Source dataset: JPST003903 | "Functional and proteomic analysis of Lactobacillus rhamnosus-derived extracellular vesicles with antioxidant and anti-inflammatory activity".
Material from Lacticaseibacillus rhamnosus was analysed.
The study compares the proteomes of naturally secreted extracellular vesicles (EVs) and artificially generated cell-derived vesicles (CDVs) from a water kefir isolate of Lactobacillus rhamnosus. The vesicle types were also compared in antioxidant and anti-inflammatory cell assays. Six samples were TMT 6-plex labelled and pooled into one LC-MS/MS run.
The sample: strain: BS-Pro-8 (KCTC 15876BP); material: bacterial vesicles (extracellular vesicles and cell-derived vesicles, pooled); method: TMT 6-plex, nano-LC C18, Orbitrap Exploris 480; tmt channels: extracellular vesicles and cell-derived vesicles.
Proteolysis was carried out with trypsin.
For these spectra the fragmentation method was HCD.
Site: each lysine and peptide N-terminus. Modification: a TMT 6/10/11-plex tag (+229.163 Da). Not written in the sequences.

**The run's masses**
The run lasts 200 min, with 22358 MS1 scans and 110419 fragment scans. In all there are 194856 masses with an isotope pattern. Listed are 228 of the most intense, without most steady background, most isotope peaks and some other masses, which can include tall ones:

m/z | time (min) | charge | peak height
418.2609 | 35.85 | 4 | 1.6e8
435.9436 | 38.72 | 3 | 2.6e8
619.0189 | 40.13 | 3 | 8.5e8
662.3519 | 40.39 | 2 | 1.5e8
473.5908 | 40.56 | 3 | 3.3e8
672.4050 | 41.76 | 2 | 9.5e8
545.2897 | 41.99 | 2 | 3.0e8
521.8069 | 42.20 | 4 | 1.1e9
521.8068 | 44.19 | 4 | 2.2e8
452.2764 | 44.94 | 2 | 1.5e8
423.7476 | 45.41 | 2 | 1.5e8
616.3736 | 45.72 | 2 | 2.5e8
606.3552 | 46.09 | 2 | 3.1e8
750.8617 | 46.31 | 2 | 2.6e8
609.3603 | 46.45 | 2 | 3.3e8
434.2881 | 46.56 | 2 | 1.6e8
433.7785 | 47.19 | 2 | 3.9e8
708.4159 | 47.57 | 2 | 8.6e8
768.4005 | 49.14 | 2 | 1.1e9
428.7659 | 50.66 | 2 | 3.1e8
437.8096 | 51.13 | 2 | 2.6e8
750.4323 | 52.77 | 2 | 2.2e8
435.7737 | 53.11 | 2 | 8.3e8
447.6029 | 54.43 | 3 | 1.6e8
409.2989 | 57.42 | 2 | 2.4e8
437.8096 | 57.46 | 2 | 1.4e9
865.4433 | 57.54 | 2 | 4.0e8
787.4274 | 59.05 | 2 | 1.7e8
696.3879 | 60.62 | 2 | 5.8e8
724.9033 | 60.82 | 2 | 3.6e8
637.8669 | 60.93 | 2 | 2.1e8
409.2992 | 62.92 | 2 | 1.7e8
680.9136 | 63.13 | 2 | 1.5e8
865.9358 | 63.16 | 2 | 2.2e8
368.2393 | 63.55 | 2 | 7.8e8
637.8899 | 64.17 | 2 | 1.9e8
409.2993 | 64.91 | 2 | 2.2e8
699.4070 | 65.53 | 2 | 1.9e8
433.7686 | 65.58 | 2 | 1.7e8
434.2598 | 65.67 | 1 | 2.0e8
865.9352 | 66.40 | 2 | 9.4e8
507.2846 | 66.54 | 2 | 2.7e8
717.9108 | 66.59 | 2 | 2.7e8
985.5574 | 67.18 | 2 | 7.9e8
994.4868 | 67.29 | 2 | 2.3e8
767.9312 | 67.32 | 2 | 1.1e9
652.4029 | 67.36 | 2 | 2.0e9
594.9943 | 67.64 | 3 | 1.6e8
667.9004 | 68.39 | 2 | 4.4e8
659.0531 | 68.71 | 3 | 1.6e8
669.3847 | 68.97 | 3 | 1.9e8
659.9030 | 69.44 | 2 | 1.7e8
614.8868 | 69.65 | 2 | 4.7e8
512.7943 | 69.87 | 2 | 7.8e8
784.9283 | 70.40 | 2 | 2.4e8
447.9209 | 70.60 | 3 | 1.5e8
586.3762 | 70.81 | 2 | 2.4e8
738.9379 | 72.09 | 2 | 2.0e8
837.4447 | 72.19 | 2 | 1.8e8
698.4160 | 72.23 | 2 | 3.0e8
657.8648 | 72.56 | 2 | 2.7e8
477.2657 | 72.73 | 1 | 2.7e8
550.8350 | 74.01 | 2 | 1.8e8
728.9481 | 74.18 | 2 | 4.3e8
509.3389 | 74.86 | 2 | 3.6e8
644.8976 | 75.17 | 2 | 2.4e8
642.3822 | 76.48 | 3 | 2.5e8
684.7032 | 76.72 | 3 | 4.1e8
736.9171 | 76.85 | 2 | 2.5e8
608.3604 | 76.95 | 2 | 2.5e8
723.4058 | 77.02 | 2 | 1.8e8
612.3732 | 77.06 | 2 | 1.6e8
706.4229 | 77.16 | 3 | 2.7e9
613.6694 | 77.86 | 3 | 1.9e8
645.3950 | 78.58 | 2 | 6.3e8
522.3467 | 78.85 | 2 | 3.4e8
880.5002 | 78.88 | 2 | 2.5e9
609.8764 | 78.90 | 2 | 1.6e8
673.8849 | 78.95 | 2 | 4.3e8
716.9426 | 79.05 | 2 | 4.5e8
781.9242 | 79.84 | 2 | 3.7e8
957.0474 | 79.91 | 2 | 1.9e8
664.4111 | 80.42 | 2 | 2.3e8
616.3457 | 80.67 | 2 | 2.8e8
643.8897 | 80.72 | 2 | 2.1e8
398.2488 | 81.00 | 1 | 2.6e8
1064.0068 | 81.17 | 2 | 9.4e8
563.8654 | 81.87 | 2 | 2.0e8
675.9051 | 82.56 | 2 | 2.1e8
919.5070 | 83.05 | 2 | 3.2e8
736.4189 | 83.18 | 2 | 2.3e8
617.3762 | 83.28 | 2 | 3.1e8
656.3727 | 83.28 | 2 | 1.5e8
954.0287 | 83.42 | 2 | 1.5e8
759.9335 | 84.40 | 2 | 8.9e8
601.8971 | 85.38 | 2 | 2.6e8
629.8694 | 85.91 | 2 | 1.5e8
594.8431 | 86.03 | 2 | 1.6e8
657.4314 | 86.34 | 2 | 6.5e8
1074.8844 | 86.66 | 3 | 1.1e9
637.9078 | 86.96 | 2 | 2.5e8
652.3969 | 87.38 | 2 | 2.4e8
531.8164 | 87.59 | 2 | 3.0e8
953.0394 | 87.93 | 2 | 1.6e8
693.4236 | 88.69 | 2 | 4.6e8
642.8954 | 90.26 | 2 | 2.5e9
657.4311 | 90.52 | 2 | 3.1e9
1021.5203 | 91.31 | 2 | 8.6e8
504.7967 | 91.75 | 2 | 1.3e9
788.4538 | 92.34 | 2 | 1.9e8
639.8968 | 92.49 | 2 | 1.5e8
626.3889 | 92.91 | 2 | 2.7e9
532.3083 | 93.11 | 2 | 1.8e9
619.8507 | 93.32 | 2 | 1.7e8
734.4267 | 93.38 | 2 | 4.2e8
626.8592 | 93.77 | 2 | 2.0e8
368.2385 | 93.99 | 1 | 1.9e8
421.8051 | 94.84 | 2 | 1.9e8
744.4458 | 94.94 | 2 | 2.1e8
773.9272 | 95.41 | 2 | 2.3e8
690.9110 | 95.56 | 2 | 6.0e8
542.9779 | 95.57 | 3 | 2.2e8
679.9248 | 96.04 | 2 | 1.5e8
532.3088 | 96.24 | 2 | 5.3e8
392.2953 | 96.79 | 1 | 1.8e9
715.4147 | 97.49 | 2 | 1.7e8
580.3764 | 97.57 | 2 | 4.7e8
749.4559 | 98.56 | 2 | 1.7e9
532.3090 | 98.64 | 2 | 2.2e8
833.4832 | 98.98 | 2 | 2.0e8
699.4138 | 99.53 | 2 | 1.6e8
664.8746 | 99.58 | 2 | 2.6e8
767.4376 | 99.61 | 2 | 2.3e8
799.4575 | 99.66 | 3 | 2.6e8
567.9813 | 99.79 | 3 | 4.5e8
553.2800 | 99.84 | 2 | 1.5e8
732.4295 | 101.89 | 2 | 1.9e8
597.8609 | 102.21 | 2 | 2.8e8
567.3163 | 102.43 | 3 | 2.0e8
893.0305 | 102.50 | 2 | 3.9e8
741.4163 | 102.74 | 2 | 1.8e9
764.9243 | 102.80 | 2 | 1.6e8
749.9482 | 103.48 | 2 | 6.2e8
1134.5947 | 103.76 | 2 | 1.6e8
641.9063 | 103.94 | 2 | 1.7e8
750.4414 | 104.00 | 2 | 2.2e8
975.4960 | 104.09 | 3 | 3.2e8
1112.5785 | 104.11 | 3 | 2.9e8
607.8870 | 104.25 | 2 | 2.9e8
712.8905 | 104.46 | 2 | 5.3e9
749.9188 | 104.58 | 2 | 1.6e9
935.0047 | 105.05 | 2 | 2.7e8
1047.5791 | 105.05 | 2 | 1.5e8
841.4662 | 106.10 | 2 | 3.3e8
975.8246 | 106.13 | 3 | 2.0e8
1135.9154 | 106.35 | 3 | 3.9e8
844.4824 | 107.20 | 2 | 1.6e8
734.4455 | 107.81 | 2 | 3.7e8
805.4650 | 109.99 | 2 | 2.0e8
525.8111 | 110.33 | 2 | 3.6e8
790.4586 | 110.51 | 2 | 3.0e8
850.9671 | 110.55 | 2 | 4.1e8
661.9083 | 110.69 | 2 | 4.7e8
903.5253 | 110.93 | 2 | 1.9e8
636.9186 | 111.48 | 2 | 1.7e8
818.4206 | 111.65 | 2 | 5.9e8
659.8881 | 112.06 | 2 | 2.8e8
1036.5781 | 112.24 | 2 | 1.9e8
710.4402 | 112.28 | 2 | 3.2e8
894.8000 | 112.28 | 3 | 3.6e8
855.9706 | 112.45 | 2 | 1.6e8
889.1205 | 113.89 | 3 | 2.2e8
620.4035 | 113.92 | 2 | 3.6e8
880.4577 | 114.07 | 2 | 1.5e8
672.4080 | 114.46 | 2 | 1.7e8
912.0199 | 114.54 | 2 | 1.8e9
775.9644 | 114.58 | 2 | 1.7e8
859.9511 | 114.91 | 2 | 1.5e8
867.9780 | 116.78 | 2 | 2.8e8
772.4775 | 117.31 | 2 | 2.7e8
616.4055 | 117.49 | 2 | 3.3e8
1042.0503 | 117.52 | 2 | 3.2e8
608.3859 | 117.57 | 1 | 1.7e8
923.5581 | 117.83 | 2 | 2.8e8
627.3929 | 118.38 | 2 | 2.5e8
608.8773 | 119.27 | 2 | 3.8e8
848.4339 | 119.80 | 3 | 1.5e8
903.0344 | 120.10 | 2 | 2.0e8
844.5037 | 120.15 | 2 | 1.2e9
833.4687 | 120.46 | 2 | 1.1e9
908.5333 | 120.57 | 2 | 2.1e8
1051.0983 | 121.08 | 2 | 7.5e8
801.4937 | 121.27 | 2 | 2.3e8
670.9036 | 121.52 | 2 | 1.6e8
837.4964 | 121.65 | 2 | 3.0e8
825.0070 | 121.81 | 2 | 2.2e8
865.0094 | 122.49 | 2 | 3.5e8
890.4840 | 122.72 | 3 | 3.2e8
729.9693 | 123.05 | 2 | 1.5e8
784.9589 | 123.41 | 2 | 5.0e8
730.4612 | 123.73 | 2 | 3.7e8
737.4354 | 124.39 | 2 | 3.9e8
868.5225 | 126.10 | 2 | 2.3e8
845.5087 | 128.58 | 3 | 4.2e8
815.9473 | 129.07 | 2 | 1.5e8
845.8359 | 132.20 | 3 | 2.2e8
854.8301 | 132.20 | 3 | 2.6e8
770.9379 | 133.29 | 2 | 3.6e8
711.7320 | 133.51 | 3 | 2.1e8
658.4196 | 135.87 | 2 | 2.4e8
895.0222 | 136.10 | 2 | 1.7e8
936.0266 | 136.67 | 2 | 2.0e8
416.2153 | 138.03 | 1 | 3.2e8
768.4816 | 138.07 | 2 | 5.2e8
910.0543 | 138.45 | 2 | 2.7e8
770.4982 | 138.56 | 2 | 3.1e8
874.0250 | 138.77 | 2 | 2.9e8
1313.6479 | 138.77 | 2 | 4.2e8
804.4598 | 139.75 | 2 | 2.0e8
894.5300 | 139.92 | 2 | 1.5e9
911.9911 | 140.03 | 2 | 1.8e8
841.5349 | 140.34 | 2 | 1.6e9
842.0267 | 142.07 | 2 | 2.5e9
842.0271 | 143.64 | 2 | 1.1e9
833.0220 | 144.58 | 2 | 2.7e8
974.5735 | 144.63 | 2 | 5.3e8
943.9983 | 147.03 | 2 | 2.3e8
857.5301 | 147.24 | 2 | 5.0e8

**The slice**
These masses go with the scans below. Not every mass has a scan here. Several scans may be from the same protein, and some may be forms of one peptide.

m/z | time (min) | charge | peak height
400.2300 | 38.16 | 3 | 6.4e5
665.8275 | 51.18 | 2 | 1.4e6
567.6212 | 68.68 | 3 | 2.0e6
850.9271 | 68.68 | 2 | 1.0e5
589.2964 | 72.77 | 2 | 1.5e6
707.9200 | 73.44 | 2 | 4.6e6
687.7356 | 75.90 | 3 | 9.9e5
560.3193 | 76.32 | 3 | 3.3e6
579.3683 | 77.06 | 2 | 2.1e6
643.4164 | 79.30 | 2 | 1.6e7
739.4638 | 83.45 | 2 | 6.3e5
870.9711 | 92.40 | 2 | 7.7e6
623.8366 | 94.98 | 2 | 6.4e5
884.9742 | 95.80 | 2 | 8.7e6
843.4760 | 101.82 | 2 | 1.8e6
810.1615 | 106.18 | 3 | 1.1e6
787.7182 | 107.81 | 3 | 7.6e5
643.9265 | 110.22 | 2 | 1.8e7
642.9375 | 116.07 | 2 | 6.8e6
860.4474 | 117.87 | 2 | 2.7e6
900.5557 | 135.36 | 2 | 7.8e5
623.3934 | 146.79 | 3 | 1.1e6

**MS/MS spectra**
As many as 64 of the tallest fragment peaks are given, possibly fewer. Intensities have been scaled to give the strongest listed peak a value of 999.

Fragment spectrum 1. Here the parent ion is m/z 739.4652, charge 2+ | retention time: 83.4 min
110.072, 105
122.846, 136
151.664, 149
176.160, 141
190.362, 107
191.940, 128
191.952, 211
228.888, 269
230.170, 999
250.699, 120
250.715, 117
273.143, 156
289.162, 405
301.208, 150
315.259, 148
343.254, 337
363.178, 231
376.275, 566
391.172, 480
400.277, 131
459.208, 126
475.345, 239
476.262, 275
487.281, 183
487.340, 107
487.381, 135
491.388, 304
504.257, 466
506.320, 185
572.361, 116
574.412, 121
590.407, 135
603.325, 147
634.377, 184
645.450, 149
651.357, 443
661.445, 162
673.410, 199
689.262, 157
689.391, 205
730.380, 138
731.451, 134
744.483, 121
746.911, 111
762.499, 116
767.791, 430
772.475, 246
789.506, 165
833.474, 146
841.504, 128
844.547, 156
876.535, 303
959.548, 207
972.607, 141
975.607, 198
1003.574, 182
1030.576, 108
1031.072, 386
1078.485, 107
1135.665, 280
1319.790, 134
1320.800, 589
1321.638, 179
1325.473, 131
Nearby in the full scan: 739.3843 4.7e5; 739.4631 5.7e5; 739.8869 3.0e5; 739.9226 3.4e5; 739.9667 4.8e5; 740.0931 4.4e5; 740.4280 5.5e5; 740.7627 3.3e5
Proposed sequence: IYQAQAVVK (0.99)
Matched peaks: [(230.170, "tag ion"), (315.259, "a1"), (343.254, "b1"), (376.275, "y1"), (475.345, "y2"), (506.320, "b2"), (574.412, "y3"), (634.377, "b3"), (645.450, "y4"), (833.474, "b5"), (844.547, "y6"), (972.607, "y7"), (1003.574, "b7"), (1135.665, "y8")]

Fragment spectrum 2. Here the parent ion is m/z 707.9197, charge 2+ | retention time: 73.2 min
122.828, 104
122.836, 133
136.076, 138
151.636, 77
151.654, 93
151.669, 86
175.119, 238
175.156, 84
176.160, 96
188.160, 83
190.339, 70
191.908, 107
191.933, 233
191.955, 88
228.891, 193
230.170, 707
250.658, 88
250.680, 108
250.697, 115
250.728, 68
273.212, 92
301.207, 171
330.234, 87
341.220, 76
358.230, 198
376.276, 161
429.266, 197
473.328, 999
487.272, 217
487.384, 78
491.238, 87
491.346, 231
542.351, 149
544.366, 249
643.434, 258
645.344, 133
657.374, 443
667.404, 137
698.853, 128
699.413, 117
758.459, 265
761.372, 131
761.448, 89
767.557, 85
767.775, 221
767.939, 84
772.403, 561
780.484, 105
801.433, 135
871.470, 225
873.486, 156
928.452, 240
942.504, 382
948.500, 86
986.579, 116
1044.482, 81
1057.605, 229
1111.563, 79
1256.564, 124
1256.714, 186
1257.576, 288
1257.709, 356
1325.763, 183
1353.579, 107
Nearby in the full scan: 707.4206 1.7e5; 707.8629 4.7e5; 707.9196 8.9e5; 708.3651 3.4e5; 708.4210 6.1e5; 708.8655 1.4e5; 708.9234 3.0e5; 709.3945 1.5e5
Proposed sequence: QALDDVAPK (0.99)
Matched peaks: [(230.170, "tag ion"), (330.234, "a1"), (358.230, "b1"), (376.276, "y1"), (429.266, "b2"), (473.328, "y2"), (542.351, "b3"), (544.366, "y3"), (643.434, "y4"), (657.374, "b4"), (699.413, "prec-NH3++"), (758.459, "y5"), (772.403, "b5"), (871.470, "b6"), (873.486, "y6"), (942.504, "b7"), (986.579, "y7"), (1057.605, "y8")]
Probably mixed in: AADSAVGFYER (2+), giving y1 175.119, b3 487.272, b5 645.344, b7 801.433, y8 928.452, b8 948.500, b9 1111.563

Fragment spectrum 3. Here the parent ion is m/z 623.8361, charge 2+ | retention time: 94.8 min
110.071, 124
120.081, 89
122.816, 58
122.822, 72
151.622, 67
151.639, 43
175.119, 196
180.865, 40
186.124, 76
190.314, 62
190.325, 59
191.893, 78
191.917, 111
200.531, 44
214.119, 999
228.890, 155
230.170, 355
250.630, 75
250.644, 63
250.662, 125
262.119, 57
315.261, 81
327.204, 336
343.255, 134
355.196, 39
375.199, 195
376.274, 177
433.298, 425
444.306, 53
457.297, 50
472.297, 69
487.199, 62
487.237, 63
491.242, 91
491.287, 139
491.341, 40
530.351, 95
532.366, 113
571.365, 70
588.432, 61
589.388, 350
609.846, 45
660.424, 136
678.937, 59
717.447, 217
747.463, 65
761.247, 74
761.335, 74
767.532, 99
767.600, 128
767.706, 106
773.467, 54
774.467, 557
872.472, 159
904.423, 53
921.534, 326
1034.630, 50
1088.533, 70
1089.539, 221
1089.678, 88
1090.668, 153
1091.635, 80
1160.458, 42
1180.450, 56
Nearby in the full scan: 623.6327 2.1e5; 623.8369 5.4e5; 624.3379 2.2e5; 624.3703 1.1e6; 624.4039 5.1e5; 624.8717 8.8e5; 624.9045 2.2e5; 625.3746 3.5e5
Proposed sequence: IEVWDAER (0.90)
Matched peaks: [(175.119, "y1"), (230.170, "tag ion"), (315.261, "a1"), (343.255, "b1"), (375.199, "y3"), (444.306, "a2"), (472.297, "b2"), (571.365, "b3"), (872.472, "b5"), (904.423, "y7")]

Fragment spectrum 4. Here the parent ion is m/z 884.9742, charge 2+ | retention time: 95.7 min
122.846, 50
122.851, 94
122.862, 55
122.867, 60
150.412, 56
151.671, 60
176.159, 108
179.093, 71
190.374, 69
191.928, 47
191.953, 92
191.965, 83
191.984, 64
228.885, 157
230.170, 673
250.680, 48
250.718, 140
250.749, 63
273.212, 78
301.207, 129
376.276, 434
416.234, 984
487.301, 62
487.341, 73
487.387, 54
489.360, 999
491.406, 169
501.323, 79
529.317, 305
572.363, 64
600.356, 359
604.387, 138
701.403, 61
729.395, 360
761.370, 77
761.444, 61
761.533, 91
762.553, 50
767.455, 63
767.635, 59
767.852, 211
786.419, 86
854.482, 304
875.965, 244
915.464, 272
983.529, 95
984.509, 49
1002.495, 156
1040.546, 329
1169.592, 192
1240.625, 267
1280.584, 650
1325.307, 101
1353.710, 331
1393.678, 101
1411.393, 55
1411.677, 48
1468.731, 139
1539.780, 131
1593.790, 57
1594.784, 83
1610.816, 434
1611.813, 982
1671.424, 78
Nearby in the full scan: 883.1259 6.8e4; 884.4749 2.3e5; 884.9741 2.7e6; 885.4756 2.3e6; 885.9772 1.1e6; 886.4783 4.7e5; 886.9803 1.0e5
Proposed sequence: ADLAEGESYDLK (0.99)
Matched peaks: [(230.170, "tag ion"), (273.212, "a1"), (301.207, "b1"), (376.276, "y1"), (416.234, "b2"), (489.360, "y2"), (501.323, "a3"), (529.317, "b3"), (572.363, "a4"), (600.356, "b4"), (604.387, "y3"), (701.403, "a5"), (729.395, "b5"), (767.455, "y4"), (786.419, "b6"), (854.482, "y5"), (875.965, "prec-H2O++"), (915.464, "b7"), (983.529, "y6"), (1002.495, "b8"), (1040.546, "y7"), (1169.592, "y8"), (1240.625, "y9"), (1280.584, "b10"), (1353.710, "y10"), (1393.678, "b11"), (1468.731, "y11")]

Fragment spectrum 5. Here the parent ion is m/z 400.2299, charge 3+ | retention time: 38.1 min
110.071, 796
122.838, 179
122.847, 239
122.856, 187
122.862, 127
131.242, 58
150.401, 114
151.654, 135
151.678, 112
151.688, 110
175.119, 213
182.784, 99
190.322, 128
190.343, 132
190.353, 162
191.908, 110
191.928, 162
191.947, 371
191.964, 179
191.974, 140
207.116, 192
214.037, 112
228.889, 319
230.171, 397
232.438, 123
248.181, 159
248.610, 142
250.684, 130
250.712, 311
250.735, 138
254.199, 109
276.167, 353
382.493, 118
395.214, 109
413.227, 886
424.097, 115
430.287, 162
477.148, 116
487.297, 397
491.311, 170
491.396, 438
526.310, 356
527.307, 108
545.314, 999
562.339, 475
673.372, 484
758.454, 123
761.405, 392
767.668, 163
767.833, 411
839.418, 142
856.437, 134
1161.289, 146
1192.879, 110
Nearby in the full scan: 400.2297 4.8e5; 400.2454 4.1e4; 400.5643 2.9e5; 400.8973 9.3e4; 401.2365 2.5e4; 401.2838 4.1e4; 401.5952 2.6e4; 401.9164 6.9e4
Proposed sequence: LSDQLHTR (0.99)
Matched peaks: [(110.071, "imm. H"), (175.119, "y1"), (207.116, "y3++"), (230.171, "tag ion"), (276.167, "y2"), (395.214, "y3-H2O"), (413.227, "y3"), (430.287, "b2"), (526.310, "y4"), (527.307, "b3-H2O"), (545.314, "b3"), (673.372, "b4")]

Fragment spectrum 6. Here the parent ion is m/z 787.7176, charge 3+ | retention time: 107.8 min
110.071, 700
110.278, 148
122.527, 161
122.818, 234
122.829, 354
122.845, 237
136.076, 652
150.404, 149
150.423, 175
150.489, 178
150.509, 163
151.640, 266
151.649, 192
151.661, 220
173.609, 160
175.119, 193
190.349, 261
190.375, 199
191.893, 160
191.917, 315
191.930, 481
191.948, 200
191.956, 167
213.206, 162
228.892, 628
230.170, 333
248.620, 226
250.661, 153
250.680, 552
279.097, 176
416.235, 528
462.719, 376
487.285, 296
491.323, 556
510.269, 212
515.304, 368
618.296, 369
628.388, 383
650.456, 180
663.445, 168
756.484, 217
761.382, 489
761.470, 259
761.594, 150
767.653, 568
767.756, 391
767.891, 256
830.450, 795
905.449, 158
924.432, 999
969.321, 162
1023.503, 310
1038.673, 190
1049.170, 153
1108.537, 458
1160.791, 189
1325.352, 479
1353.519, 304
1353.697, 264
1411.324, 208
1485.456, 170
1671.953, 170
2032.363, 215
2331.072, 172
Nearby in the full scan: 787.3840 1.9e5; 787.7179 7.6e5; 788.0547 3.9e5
Proposed sequence: ADVLSDYDQTVHNYYATR picked at isotope +1 (0.98)
Matched peaks: [(110.071, "imm. H"), (136.076, "imm. Y"), (175.119, "y1"), (230.170, "tag ion"), (416.235, "b2"), (462.719, "y7++"), (510.269, "y4"), (515.304, "b3"), (618.296, "y10-NH3++"), (628.388, "b4"), (830.450, "b6"), (924.432, "y7"), (1023.503, "y8"), (1108.537, "b8")]

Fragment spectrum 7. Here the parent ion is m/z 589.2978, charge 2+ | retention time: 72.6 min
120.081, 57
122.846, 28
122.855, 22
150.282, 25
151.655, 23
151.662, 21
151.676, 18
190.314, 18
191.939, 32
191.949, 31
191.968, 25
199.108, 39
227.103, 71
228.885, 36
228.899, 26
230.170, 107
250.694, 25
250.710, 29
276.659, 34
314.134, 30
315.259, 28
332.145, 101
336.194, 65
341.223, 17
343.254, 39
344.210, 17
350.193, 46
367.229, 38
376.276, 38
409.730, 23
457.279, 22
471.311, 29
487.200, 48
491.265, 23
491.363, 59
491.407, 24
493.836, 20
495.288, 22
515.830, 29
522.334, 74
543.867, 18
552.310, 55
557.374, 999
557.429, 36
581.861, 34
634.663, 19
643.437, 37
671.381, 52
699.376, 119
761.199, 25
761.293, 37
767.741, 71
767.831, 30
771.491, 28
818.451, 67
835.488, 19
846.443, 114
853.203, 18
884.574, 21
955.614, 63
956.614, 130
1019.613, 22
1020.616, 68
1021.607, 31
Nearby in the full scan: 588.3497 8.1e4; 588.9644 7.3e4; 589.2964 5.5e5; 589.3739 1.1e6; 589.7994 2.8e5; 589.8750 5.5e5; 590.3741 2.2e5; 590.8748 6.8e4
Proposed sequence: HQGFFPES (0.60)
Matched peaks: [(120.081, "imm. F"), (230.170, "tag ion"), (314.134, "y3-H2O"), (332.145, "y3"), (350.193, "b4++"), (367.229, "b1"), (495.288, "b2"), (552.310, "b3"), (671.381, "a4"), (699.376, "b4"), (818.451, "a5"), (846.443, "b5")]

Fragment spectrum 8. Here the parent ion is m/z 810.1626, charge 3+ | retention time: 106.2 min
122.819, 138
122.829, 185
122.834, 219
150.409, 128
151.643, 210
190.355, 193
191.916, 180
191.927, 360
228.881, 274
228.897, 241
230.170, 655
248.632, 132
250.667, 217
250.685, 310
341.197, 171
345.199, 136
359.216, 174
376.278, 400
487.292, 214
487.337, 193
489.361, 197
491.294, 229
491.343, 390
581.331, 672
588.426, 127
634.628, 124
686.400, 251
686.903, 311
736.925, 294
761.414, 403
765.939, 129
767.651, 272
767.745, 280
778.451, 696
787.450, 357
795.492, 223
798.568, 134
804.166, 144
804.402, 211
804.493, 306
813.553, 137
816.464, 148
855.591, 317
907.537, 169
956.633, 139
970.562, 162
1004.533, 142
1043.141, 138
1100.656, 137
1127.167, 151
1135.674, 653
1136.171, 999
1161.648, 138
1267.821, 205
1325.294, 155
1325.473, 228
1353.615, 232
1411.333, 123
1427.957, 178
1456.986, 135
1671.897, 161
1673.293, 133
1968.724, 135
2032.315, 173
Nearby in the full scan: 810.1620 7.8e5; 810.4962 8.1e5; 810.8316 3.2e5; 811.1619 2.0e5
Proposed sequence: DASTAEKPITTGPIVLK (0.99)
Matched peaks: [(230.170, "tag ion"), (345.199, "b1"), (376.278, "y1"), (489.361, "y2"), (581.331, "b7++"), (588.426, "y3"), (686.400, "b9++"), (686.903, "b9++ 13C"), (736.925, "b10++"), (778.451, "b11-H2O++"), (787.450, "b11++"), (798.568, "y5"), (804.166, "prec-H2O+++"), (804.402, "b6"), (804.493, "prec-NH3+++"), (855.591, "y6"), (956.633, "y7"), (970.562, "b15++"), (1161.648, "b7"), (1267.821, "y10")]

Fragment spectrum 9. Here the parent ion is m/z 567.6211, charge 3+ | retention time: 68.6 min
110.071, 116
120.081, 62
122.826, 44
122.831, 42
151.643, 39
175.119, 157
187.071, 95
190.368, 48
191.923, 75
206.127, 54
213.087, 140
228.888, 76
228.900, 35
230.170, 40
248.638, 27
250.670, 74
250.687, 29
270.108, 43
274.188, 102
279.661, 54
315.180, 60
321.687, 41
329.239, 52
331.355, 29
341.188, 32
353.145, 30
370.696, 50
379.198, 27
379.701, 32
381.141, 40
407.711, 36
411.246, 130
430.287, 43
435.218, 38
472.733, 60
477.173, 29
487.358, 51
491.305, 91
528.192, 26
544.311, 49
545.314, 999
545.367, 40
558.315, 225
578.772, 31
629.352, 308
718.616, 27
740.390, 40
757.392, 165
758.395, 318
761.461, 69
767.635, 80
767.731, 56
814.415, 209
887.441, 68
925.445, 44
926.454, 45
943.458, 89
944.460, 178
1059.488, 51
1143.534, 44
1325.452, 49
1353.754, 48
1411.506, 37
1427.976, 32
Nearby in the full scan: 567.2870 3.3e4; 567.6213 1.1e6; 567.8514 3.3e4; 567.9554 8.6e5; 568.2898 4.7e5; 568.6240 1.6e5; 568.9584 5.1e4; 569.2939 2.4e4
Proposed sequence: VTDPDGEEAFHVR (0.99)
Matched peaks: [(110.071, "imm. H"), (120.081, "imm. F"), (175.119, "y1"), (187.071, "int GE"), (206.127, "y3++"), (213.087, "int DP"), (230.170, "tag ion"), (270.108, "int PDG"), (274.188, "y2"), (279.661, "y4++"), (315.180, "y5++"), (329.239, "b1"), (370.696, "y6-H2O++"), (379.701, "y6++"), (411.246, "y3"), (430.287, "b2"), (435.218, "y7-H2O++"), (472.733, "y8++"), (528.192, "int PDGEE"), (545.314, "b3"), (558.315, "y4"), (578.772, "y10++"), (629.352, "y5"), (740.390, "y6-H2O"), (757.392, "b5"), (758.395, "y6"), (814.415, "b6"), (887.441, "y7"), (925.445, "b7-H2O"), (926.454, "y8-H2O"), (943.458, "b7"), (944.460, "y8"), (1059.488, "y9"), (1143.534, "b9")]

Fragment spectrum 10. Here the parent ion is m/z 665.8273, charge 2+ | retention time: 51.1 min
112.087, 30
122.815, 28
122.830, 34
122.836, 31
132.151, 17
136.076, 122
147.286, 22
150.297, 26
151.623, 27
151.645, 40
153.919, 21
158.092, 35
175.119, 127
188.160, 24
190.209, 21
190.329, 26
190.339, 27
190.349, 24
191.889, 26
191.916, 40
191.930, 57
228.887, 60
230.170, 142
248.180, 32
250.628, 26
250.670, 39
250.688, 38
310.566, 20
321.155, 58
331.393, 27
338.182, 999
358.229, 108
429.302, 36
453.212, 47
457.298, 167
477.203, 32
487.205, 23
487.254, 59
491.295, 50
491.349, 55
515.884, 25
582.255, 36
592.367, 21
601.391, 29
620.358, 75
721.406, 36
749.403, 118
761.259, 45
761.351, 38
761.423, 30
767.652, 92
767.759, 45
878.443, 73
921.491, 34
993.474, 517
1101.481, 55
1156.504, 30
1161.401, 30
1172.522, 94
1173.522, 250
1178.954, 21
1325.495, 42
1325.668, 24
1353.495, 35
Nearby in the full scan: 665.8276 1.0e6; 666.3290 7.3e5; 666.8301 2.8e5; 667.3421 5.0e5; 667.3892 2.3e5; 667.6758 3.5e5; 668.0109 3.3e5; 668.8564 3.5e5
Proposed sequence: GAVYEEDYR (0.95)
Matched peaks: [(112.087, "imm. R-NH3"), (136.076, "imm. Y"), (158.092, "y1-NH3"), (175.119, "y1"), (230.170, "tag ion"), (321.155, "y2-NH3"), (338.182, "y2"), (358.229, "b2"), (429.302, "a3"), (453.212, "y3"), (457.298, "b3"), (582.255, "y4"), (592.367, "a4"), (620.358, "b4"), (721.406, "a5"), (749.403, "b5"), (878.443, "b6"), (993.474, "b7")]

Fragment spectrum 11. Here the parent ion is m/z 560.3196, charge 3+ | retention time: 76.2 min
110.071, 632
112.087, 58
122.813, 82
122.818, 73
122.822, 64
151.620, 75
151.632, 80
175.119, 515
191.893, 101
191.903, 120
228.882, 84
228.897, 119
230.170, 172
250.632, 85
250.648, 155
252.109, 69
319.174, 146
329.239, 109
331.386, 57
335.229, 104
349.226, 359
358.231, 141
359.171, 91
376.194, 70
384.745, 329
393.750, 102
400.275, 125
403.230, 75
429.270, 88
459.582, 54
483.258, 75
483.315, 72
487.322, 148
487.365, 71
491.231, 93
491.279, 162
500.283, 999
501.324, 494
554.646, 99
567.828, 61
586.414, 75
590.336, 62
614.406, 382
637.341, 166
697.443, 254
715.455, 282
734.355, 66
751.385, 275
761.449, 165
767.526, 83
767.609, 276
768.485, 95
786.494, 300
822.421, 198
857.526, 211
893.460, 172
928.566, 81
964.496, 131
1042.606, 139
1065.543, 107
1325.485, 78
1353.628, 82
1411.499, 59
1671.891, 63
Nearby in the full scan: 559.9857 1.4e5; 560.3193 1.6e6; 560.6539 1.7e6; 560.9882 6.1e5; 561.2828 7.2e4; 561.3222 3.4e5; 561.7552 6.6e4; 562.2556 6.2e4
Proposed sequence: VATLTAAANHPLDR (0.99)
Matched peaks: [(110.071, "imm. H"), (112.087, "imm. R-NH3"), (175.119, "y1"), (230.170, "tag ion"), (250.648, "y4++"), (252.109, "int NH"), (319.174, "y5++"), (329.239, "b1"), (376.194, "y6++"), (400.275, "b2"), (403.230, "y3"), (483.258, "y4-NH3"), (483.315, "b3-H2O"), (500.283, "y4"), (501.324, "b3"), (554.646, "prec-NH3+++"), (586.414, "a4"), (590.336, "b10++"), (614.406, "b4"), (637.341, "y5"), (697.443, "b5-H2O"), (715.455, "b5"), (734.355, "y6-NH3"), (751.385, "y6"), (768.485, "b6-H2O"), (786.494, "b6"), (822.421, "y7"), (857.526, "b7"), (893.460, "y8"), (928.566, "b8"), (964.496, "y9"), (1042.606, "b9"), (1065.543, "y10")]

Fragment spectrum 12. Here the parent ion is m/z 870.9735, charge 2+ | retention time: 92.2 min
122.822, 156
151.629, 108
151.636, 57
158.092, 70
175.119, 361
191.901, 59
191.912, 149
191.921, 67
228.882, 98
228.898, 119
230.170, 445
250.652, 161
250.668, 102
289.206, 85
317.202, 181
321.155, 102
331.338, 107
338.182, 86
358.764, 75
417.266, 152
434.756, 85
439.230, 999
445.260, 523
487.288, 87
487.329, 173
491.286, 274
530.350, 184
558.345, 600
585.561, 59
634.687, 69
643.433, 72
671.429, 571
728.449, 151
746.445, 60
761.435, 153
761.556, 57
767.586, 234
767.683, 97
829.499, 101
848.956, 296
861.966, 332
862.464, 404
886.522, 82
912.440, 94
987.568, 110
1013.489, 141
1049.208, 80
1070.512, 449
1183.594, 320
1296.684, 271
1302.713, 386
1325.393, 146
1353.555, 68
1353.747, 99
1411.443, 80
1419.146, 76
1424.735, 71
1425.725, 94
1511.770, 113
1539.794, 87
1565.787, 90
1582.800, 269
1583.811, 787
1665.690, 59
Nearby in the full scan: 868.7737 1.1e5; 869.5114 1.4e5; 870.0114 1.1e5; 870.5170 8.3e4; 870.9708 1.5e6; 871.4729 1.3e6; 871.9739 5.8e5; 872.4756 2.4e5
Proposed sequence: SQIIGTGTSLDTYR (0.99)
Matched peaks: [(158.092, "y1-NH3"), (175.119, "y1"), (230.170, "tag ion"), (289.206, "a1"), (317.202, "b1"), (321.155, "y2-NH3"), (338.182, "y2"), (417.266, "a2"), (439.230, "y3"), (445.260, "b2"), (530.350, "a3"), (558.345, "b3"), (643.433, "a4"), (671.429, "b4"), (728.449, "b5"), (829.499, "b6"), (861.966, "prec-H2O++"), (862.464, "prec-NH3++"), (886.522, "b7"), (912.440, "y8"), (987.568, "b8"), (1013.489, "y9"), (1070.512, "y10"), (1183.594, "y11"), (1296.684, "y12"), (1302.713, "b11"), (1424.735, "y13")]

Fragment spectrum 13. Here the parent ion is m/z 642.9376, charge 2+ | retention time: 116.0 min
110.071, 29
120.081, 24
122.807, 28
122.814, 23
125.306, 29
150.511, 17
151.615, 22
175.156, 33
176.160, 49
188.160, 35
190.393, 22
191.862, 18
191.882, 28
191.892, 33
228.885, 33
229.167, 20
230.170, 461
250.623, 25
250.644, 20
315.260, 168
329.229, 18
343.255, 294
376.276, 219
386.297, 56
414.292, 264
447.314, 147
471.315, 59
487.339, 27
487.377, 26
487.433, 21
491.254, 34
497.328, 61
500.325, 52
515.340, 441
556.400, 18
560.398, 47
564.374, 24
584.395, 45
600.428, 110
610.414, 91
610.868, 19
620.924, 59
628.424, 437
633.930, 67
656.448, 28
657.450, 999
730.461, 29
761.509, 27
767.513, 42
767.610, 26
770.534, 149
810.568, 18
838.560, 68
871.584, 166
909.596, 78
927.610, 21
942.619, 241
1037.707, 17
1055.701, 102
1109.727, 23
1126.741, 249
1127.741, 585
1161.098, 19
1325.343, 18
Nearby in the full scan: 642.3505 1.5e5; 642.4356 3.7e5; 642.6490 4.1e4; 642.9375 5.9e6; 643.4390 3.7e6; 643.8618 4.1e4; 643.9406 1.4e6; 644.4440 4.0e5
Proposed sequence: LATLPLAK (0.99)
Matched peaks: [(230.170, "tag ion"), (315.260, "a1"), (329.229, "y4++"), (343.255, "b1"), (376.276, "y1"), (386.297, "a2"), (414.292, "b2"), (447.314, "y2"), (497.328, "b3-H2O"), (515.340, "b3"), (560.398, "y3"), (600.428, "a4"), (610.414, "b4-H2O"), (628.424, "b4"), (633.930, "prec-H2O++"), (657.450, "y4"), (770.534, "y5"), (810.568, "a6"), (838.560, "b6"), (871.584, "y6"), (909.596, "b7"), (942.619, "y7")]

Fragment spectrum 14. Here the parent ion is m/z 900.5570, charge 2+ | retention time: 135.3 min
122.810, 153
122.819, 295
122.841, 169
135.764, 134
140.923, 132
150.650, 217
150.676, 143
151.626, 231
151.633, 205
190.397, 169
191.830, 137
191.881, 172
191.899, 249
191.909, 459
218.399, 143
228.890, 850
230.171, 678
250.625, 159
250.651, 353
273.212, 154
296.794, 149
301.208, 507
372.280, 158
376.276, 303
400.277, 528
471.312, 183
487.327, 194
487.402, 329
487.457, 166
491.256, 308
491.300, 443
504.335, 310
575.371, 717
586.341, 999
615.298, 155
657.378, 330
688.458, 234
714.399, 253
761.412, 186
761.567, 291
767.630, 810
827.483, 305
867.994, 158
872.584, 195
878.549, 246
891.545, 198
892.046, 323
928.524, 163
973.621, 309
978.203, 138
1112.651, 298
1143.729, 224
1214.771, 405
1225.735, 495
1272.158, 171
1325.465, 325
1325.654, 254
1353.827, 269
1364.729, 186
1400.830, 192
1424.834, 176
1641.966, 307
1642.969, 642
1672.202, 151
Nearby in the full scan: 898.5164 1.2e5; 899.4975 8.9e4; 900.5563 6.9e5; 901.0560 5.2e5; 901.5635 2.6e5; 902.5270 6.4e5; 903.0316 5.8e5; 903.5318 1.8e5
Proposed sequence: AVADAGLTALIAQK (0.99)
Matched peaks: [(230.171, "tag ion"), (273.212, "a1"), (301.208, "b1"), (372.280, "a2"), (376.276, "y1"), (400.277, "b2"), (471.312, "b3"), (504.335, "y2"), (575.371, "y3"), (586.341, "b4"), (657.378, "b5"), (688.458, "y4"), (714.399, "b6"), (827.483, "b7"), (872.584, "y6"), (891.545, "prec-H2O++"), (892.046, "prec-NH3++"), (928.524, "b8"), (973.621, "y7"), (1112.651, "b10"), (1143.729, "y9"), (1214.771, "y10"), (1225.735, "b11"), (1400.830, "y12"), (1424.834, "b13")]

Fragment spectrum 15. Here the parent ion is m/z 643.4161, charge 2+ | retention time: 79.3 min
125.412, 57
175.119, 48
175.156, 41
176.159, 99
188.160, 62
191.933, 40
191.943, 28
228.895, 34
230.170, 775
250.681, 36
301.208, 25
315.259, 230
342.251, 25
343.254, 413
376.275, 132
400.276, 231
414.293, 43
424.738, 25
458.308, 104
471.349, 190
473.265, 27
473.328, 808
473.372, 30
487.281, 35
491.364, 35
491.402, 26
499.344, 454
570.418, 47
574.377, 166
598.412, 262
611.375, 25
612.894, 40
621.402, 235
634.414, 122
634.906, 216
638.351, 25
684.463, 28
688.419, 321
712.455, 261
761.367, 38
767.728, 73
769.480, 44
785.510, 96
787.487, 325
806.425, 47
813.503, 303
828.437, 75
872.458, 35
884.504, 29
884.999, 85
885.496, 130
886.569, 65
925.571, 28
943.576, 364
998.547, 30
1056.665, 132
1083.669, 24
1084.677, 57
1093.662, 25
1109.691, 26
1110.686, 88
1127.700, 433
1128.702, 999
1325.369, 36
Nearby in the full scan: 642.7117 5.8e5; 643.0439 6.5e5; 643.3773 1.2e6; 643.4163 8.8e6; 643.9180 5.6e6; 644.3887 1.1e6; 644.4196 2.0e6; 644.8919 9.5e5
Proposed sequence: LGVVNTPK (0.99)
Matched peaks: [(230.170, "tag ion"), (315.259, "a1"), (343.254, "b1"), (376.275, "y1"), (400.276, "b2"), (471.349, "a3"), (473.328, "y2"), (499.344, "b3"), (570.418, "a4"), (574.377, "y3"), (598.412, "b4"), (634.414, "prec-H2O++"), (634.906, "prec-NH3++"), (684.463, "a5"), (688.419, "y4"), (712.455, "b5"), (769.480, "y5-H2O"), (785.510, "a6"), (787.487, "y5"), (813.503, "b6"), (925.571, "y7-H2O"), (943.576, "y7")]

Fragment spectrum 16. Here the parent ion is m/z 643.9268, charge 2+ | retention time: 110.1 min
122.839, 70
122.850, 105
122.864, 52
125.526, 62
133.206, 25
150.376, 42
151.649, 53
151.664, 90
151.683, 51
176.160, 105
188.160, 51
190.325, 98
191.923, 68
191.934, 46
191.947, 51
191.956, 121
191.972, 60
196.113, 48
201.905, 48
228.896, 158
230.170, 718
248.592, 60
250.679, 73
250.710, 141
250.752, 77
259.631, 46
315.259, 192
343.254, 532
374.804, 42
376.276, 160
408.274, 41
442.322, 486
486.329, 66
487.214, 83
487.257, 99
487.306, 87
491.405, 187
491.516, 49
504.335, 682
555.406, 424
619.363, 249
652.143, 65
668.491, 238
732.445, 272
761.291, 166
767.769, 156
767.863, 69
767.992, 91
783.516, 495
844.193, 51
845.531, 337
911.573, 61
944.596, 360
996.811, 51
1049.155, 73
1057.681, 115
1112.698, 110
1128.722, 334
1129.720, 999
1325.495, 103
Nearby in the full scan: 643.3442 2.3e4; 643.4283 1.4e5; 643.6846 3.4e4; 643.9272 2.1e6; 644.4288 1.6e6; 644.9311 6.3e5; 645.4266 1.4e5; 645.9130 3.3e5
Proposed sequence: LVLIDQK (0.99)
Matched peaks: [(230.170, "tag ion"), (315.259, "a1"), (343.254, "b1"), (376.276, "y1"), (442.322, "b2"), (487.306, "y2-NH3"), (504.335, "y2"), (555.406, "b3"), (619.363, "y3"), (668.491, "b4"), (732.445, "y4"), (783.516, "b5"), (845.531, "y5"), (911.573, "b6"), (944.596, "y6")]

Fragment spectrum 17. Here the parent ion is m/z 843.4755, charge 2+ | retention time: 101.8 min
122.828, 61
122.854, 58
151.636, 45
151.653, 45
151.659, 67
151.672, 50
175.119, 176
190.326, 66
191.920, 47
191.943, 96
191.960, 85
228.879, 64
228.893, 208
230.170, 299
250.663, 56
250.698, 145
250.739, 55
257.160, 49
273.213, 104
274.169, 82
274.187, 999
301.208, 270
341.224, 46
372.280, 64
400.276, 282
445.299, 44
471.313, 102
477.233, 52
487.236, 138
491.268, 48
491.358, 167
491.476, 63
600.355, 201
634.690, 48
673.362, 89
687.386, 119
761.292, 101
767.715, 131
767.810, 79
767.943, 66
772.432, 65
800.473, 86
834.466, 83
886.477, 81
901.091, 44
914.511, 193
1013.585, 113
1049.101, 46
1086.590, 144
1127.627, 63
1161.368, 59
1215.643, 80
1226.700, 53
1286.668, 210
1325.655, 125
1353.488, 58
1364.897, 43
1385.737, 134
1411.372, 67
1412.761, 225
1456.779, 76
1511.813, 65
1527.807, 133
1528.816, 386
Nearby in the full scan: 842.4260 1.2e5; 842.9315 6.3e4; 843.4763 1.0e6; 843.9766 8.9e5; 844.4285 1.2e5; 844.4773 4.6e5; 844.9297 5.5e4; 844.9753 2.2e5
Proposed sequence: AVAESLNVNVADVR (0.99)
Matched peaks: [(175.119, "y1"), (230.170, "tag ion"), (257.160, "y2-NH3"), (273.213, "a1"), (274.187, "y2"), (301.208, "b1"), (372.280, "a2"), (400.276, "b2"), (471.313, "b3"), (600.355, "b4"), (673.362, "y6"), (687.386, "b5"), (772.432, "y7"), (800.473, "b6"), (834.466, "prec-H2O++"), (886.477, "y8"), (914.511, "b7"), (1013.585, "b8"), (1086.590, "y10"), (1127.627, "b9"), (1215.643, "y11"), (1226.700, "b10"), (1286.668, "y12"), (1385.737, "y13"), (1412.761, "b12")]

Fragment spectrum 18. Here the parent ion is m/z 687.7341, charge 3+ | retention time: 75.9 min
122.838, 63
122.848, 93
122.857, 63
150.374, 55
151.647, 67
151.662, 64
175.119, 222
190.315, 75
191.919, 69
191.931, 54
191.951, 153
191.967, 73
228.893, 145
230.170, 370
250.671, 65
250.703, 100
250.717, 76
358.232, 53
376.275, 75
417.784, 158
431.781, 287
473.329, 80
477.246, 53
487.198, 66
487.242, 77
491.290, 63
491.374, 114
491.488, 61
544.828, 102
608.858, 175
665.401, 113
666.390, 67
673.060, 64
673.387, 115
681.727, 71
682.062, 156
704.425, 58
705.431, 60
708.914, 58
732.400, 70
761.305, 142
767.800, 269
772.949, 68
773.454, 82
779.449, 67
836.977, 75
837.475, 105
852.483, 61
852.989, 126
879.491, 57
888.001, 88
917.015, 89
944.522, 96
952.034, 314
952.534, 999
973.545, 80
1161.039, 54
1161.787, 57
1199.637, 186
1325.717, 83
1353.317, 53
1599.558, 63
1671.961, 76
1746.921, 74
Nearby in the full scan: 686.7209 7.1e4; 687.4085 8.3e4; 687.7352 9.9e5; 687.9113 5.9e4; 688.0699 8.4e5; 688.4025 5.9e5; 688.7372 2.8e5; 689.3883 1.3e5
Proposed sequence: QFKPEQLSQQTIR (0.99)
Matched peaks: [(175.119, "y1"), (230.170, "tag ion"), (358.232, "b1"), (431.781, "b3++"), (544.828, "b5++"), (608.858, "b6++"), (665.401, "b7++"), (681.727, "prec-H2O+++"), (682.062, "prec-NH3+++"), (708.914, "b8++"), (732.400, "y6"), (772.949, "b9++"), (773.454, "b9++ 13C"), (836.977, "b10++"), (837.475, "b10++ 13C"), (852.483, "y12++"), (973.545, "y8"), (1199.637, "y10")]

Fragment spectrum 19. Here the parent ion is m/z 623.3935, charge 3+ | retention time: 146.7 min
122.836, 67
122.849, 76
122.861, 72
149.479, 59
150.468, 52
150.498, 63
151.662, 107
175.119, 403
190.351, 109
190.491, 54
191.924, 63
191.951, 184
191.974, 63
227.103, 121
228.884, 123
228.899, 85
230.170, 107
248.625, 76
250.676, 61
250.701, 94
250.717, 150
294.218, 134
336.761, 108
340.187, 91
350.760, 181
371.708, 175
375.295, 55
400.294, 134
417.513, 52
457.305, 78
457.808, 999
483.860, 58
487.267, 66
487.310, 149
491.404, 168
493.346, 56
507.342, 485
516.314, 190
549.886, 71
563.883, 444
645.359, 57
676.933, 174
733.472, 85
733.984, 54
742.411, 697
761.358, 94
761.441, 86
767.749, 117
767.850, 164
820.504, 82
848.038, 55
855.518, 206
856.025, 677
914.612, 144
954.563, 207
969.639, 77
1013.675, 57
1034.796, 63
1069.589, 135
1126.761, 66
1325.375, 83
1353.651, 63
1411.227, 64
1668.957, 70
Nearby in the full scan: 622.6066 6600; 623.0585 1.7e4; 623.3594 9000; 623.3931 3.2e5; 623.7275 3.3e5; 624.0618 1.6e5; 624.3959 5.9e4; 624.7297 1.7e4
Proposed sequence: KIVDVIPELVER (0.99)
Matched peaks: [(175.119, "y1"), (227.103, "int PE"), (230.170, "tag ion"), (294.218, "b1++"), (340.187, "int IPE"), (350.760, "b2++"), (371.708, "y6++"), (400.294, "b3++"), (457.808, "b4++"), (507.342, "b5++"), (516.314, "y4"), (563.883, "b6++"), (645.359, "y5"), (676.933, "b8++"), (733.472, "b9++"), (742.411, "y6"), (914.612, "b4"), (954.563, "y8"), (1013.675, "b5"), (1069.589, "y9"), (1126.761, "b6")]

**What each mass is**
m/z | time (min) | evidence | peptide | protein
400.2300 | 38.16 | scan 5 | LSDQLHTR | ABC transporter ATP-binding protein (A0A7X2J836)
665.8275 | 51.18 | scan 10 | GAVYEEDYR | Acyl-ACP thioesterase (A0AB74IAT2)
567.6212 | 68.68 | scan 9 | VTDPDGEEAFHVR | Acyl-ACP thioesterase (A0AB74IAT2)
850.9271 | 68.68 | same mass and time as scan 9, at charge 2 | VTDPDGEEAFHVR | Acyl-ACP thioesterase (A0AB74IAT2)
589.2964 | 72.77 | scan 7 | HQGFFPES (uncertain) | NADPH-dependent oxidoreductase (A0AAP8IYQ9), if the peptide is right
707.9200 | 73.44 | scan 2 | QALDDVAPK | L-lactate dehydrogenase (A0A0E3CQ27)
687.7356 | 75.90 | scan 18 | QFKPEQLSQQTIR | NADPH-dependent oxidoreductase (A0AAP8IYQ9)
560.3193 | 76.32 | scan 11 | VATLTAAANHPLDR | NADPH-dependent oxidoreductase (A0AAP8IYQ9)
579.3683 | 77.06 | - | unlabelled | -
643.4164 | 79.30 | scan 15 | LGVVNTPK | L-lactate dehydrogenase (A0A0E3CQ27)
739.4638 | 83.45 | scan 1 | IYQAQAVVK | ABC transporter ATP-binding protein (A0A7X2J836)
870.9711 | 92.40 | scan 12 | SQIIGTGTSLDTYR | L-lactate dehydrogenase (A0A0E3CQ27)
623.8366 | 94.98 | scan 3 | IEVWDAER | mraZ
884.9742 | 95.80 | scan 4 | ADLAEGESYDLK | L-lactate dehydrogenase (A0A0E3CQ27)
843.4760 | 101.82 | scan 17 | AVAESLNVNVADVR | L-lactate dehydrogenase (A0A0E3CQ27)
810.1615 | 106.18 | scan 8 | DASTAEKPITTGPIVLK | ABC transporter ATP-binding protein (A0A7X2J836)
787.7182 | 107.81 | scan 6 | ADVLSDYDQTVHNYYATR picked at isotope +1 | NADPH-dependent oxidoreductase (A0AAP8IYQ9)
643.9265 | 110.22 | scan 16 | LVLIDQK | L-lactate dehydrogenase (A0A0E3CQ27)
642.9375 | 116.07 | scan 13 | LATLPLAK | mraZ
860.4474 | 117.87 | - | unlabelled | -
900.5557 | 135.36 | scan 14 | AVADAGLTALIAQK | ABC transporter ATP-binding protein (A0A7X2J836)
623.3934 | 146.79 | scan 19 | KIVDVIPELVER | Acyl-ACP thioesterase (A0AB74IAT2)

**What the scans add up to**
- Scans 1, 5, 8 and 14: 4 peptides of ABC transporter ATP-binding protein (E6L36_11330, A0A7X2J836). These scans cover residues 200-208, 307-323, 427-440 and 487-494 of its 530 residues.
- Scans 2, 4, 12, 15, 16 and 17: 6 peptides of L-lactate dehydrogenase (CYJ91_10750, A0A0E3CQ27). These scans cover residues 30-48, 98-106, 139-152, 156-169 and 268-275 of its 301 residues.
- Scans 3 and 13: 2 peptides of Transcriptional regulator MraZ (mraZ, A0AAX0K1Q0). These scans cover residues 55-62 and 112-119 of its 143 residues.
- Scans 6, 11 and 18: 3 peptides of NADPH-dependent oxidoreductase (CYJ91_13930, A0AAP8IYQ9). These scans cover residues 18-30, 87-100 and 194-211 of its 251 residues. Scan 7 may belong here too.
- Scans 9, 10 and 19: 3 peptides of Acyl-ACP thioesterase (E6L36_03525, A0AB74IAT2). These scans cover residues 2-10, 119-130 and 148-160 of its 247 residues.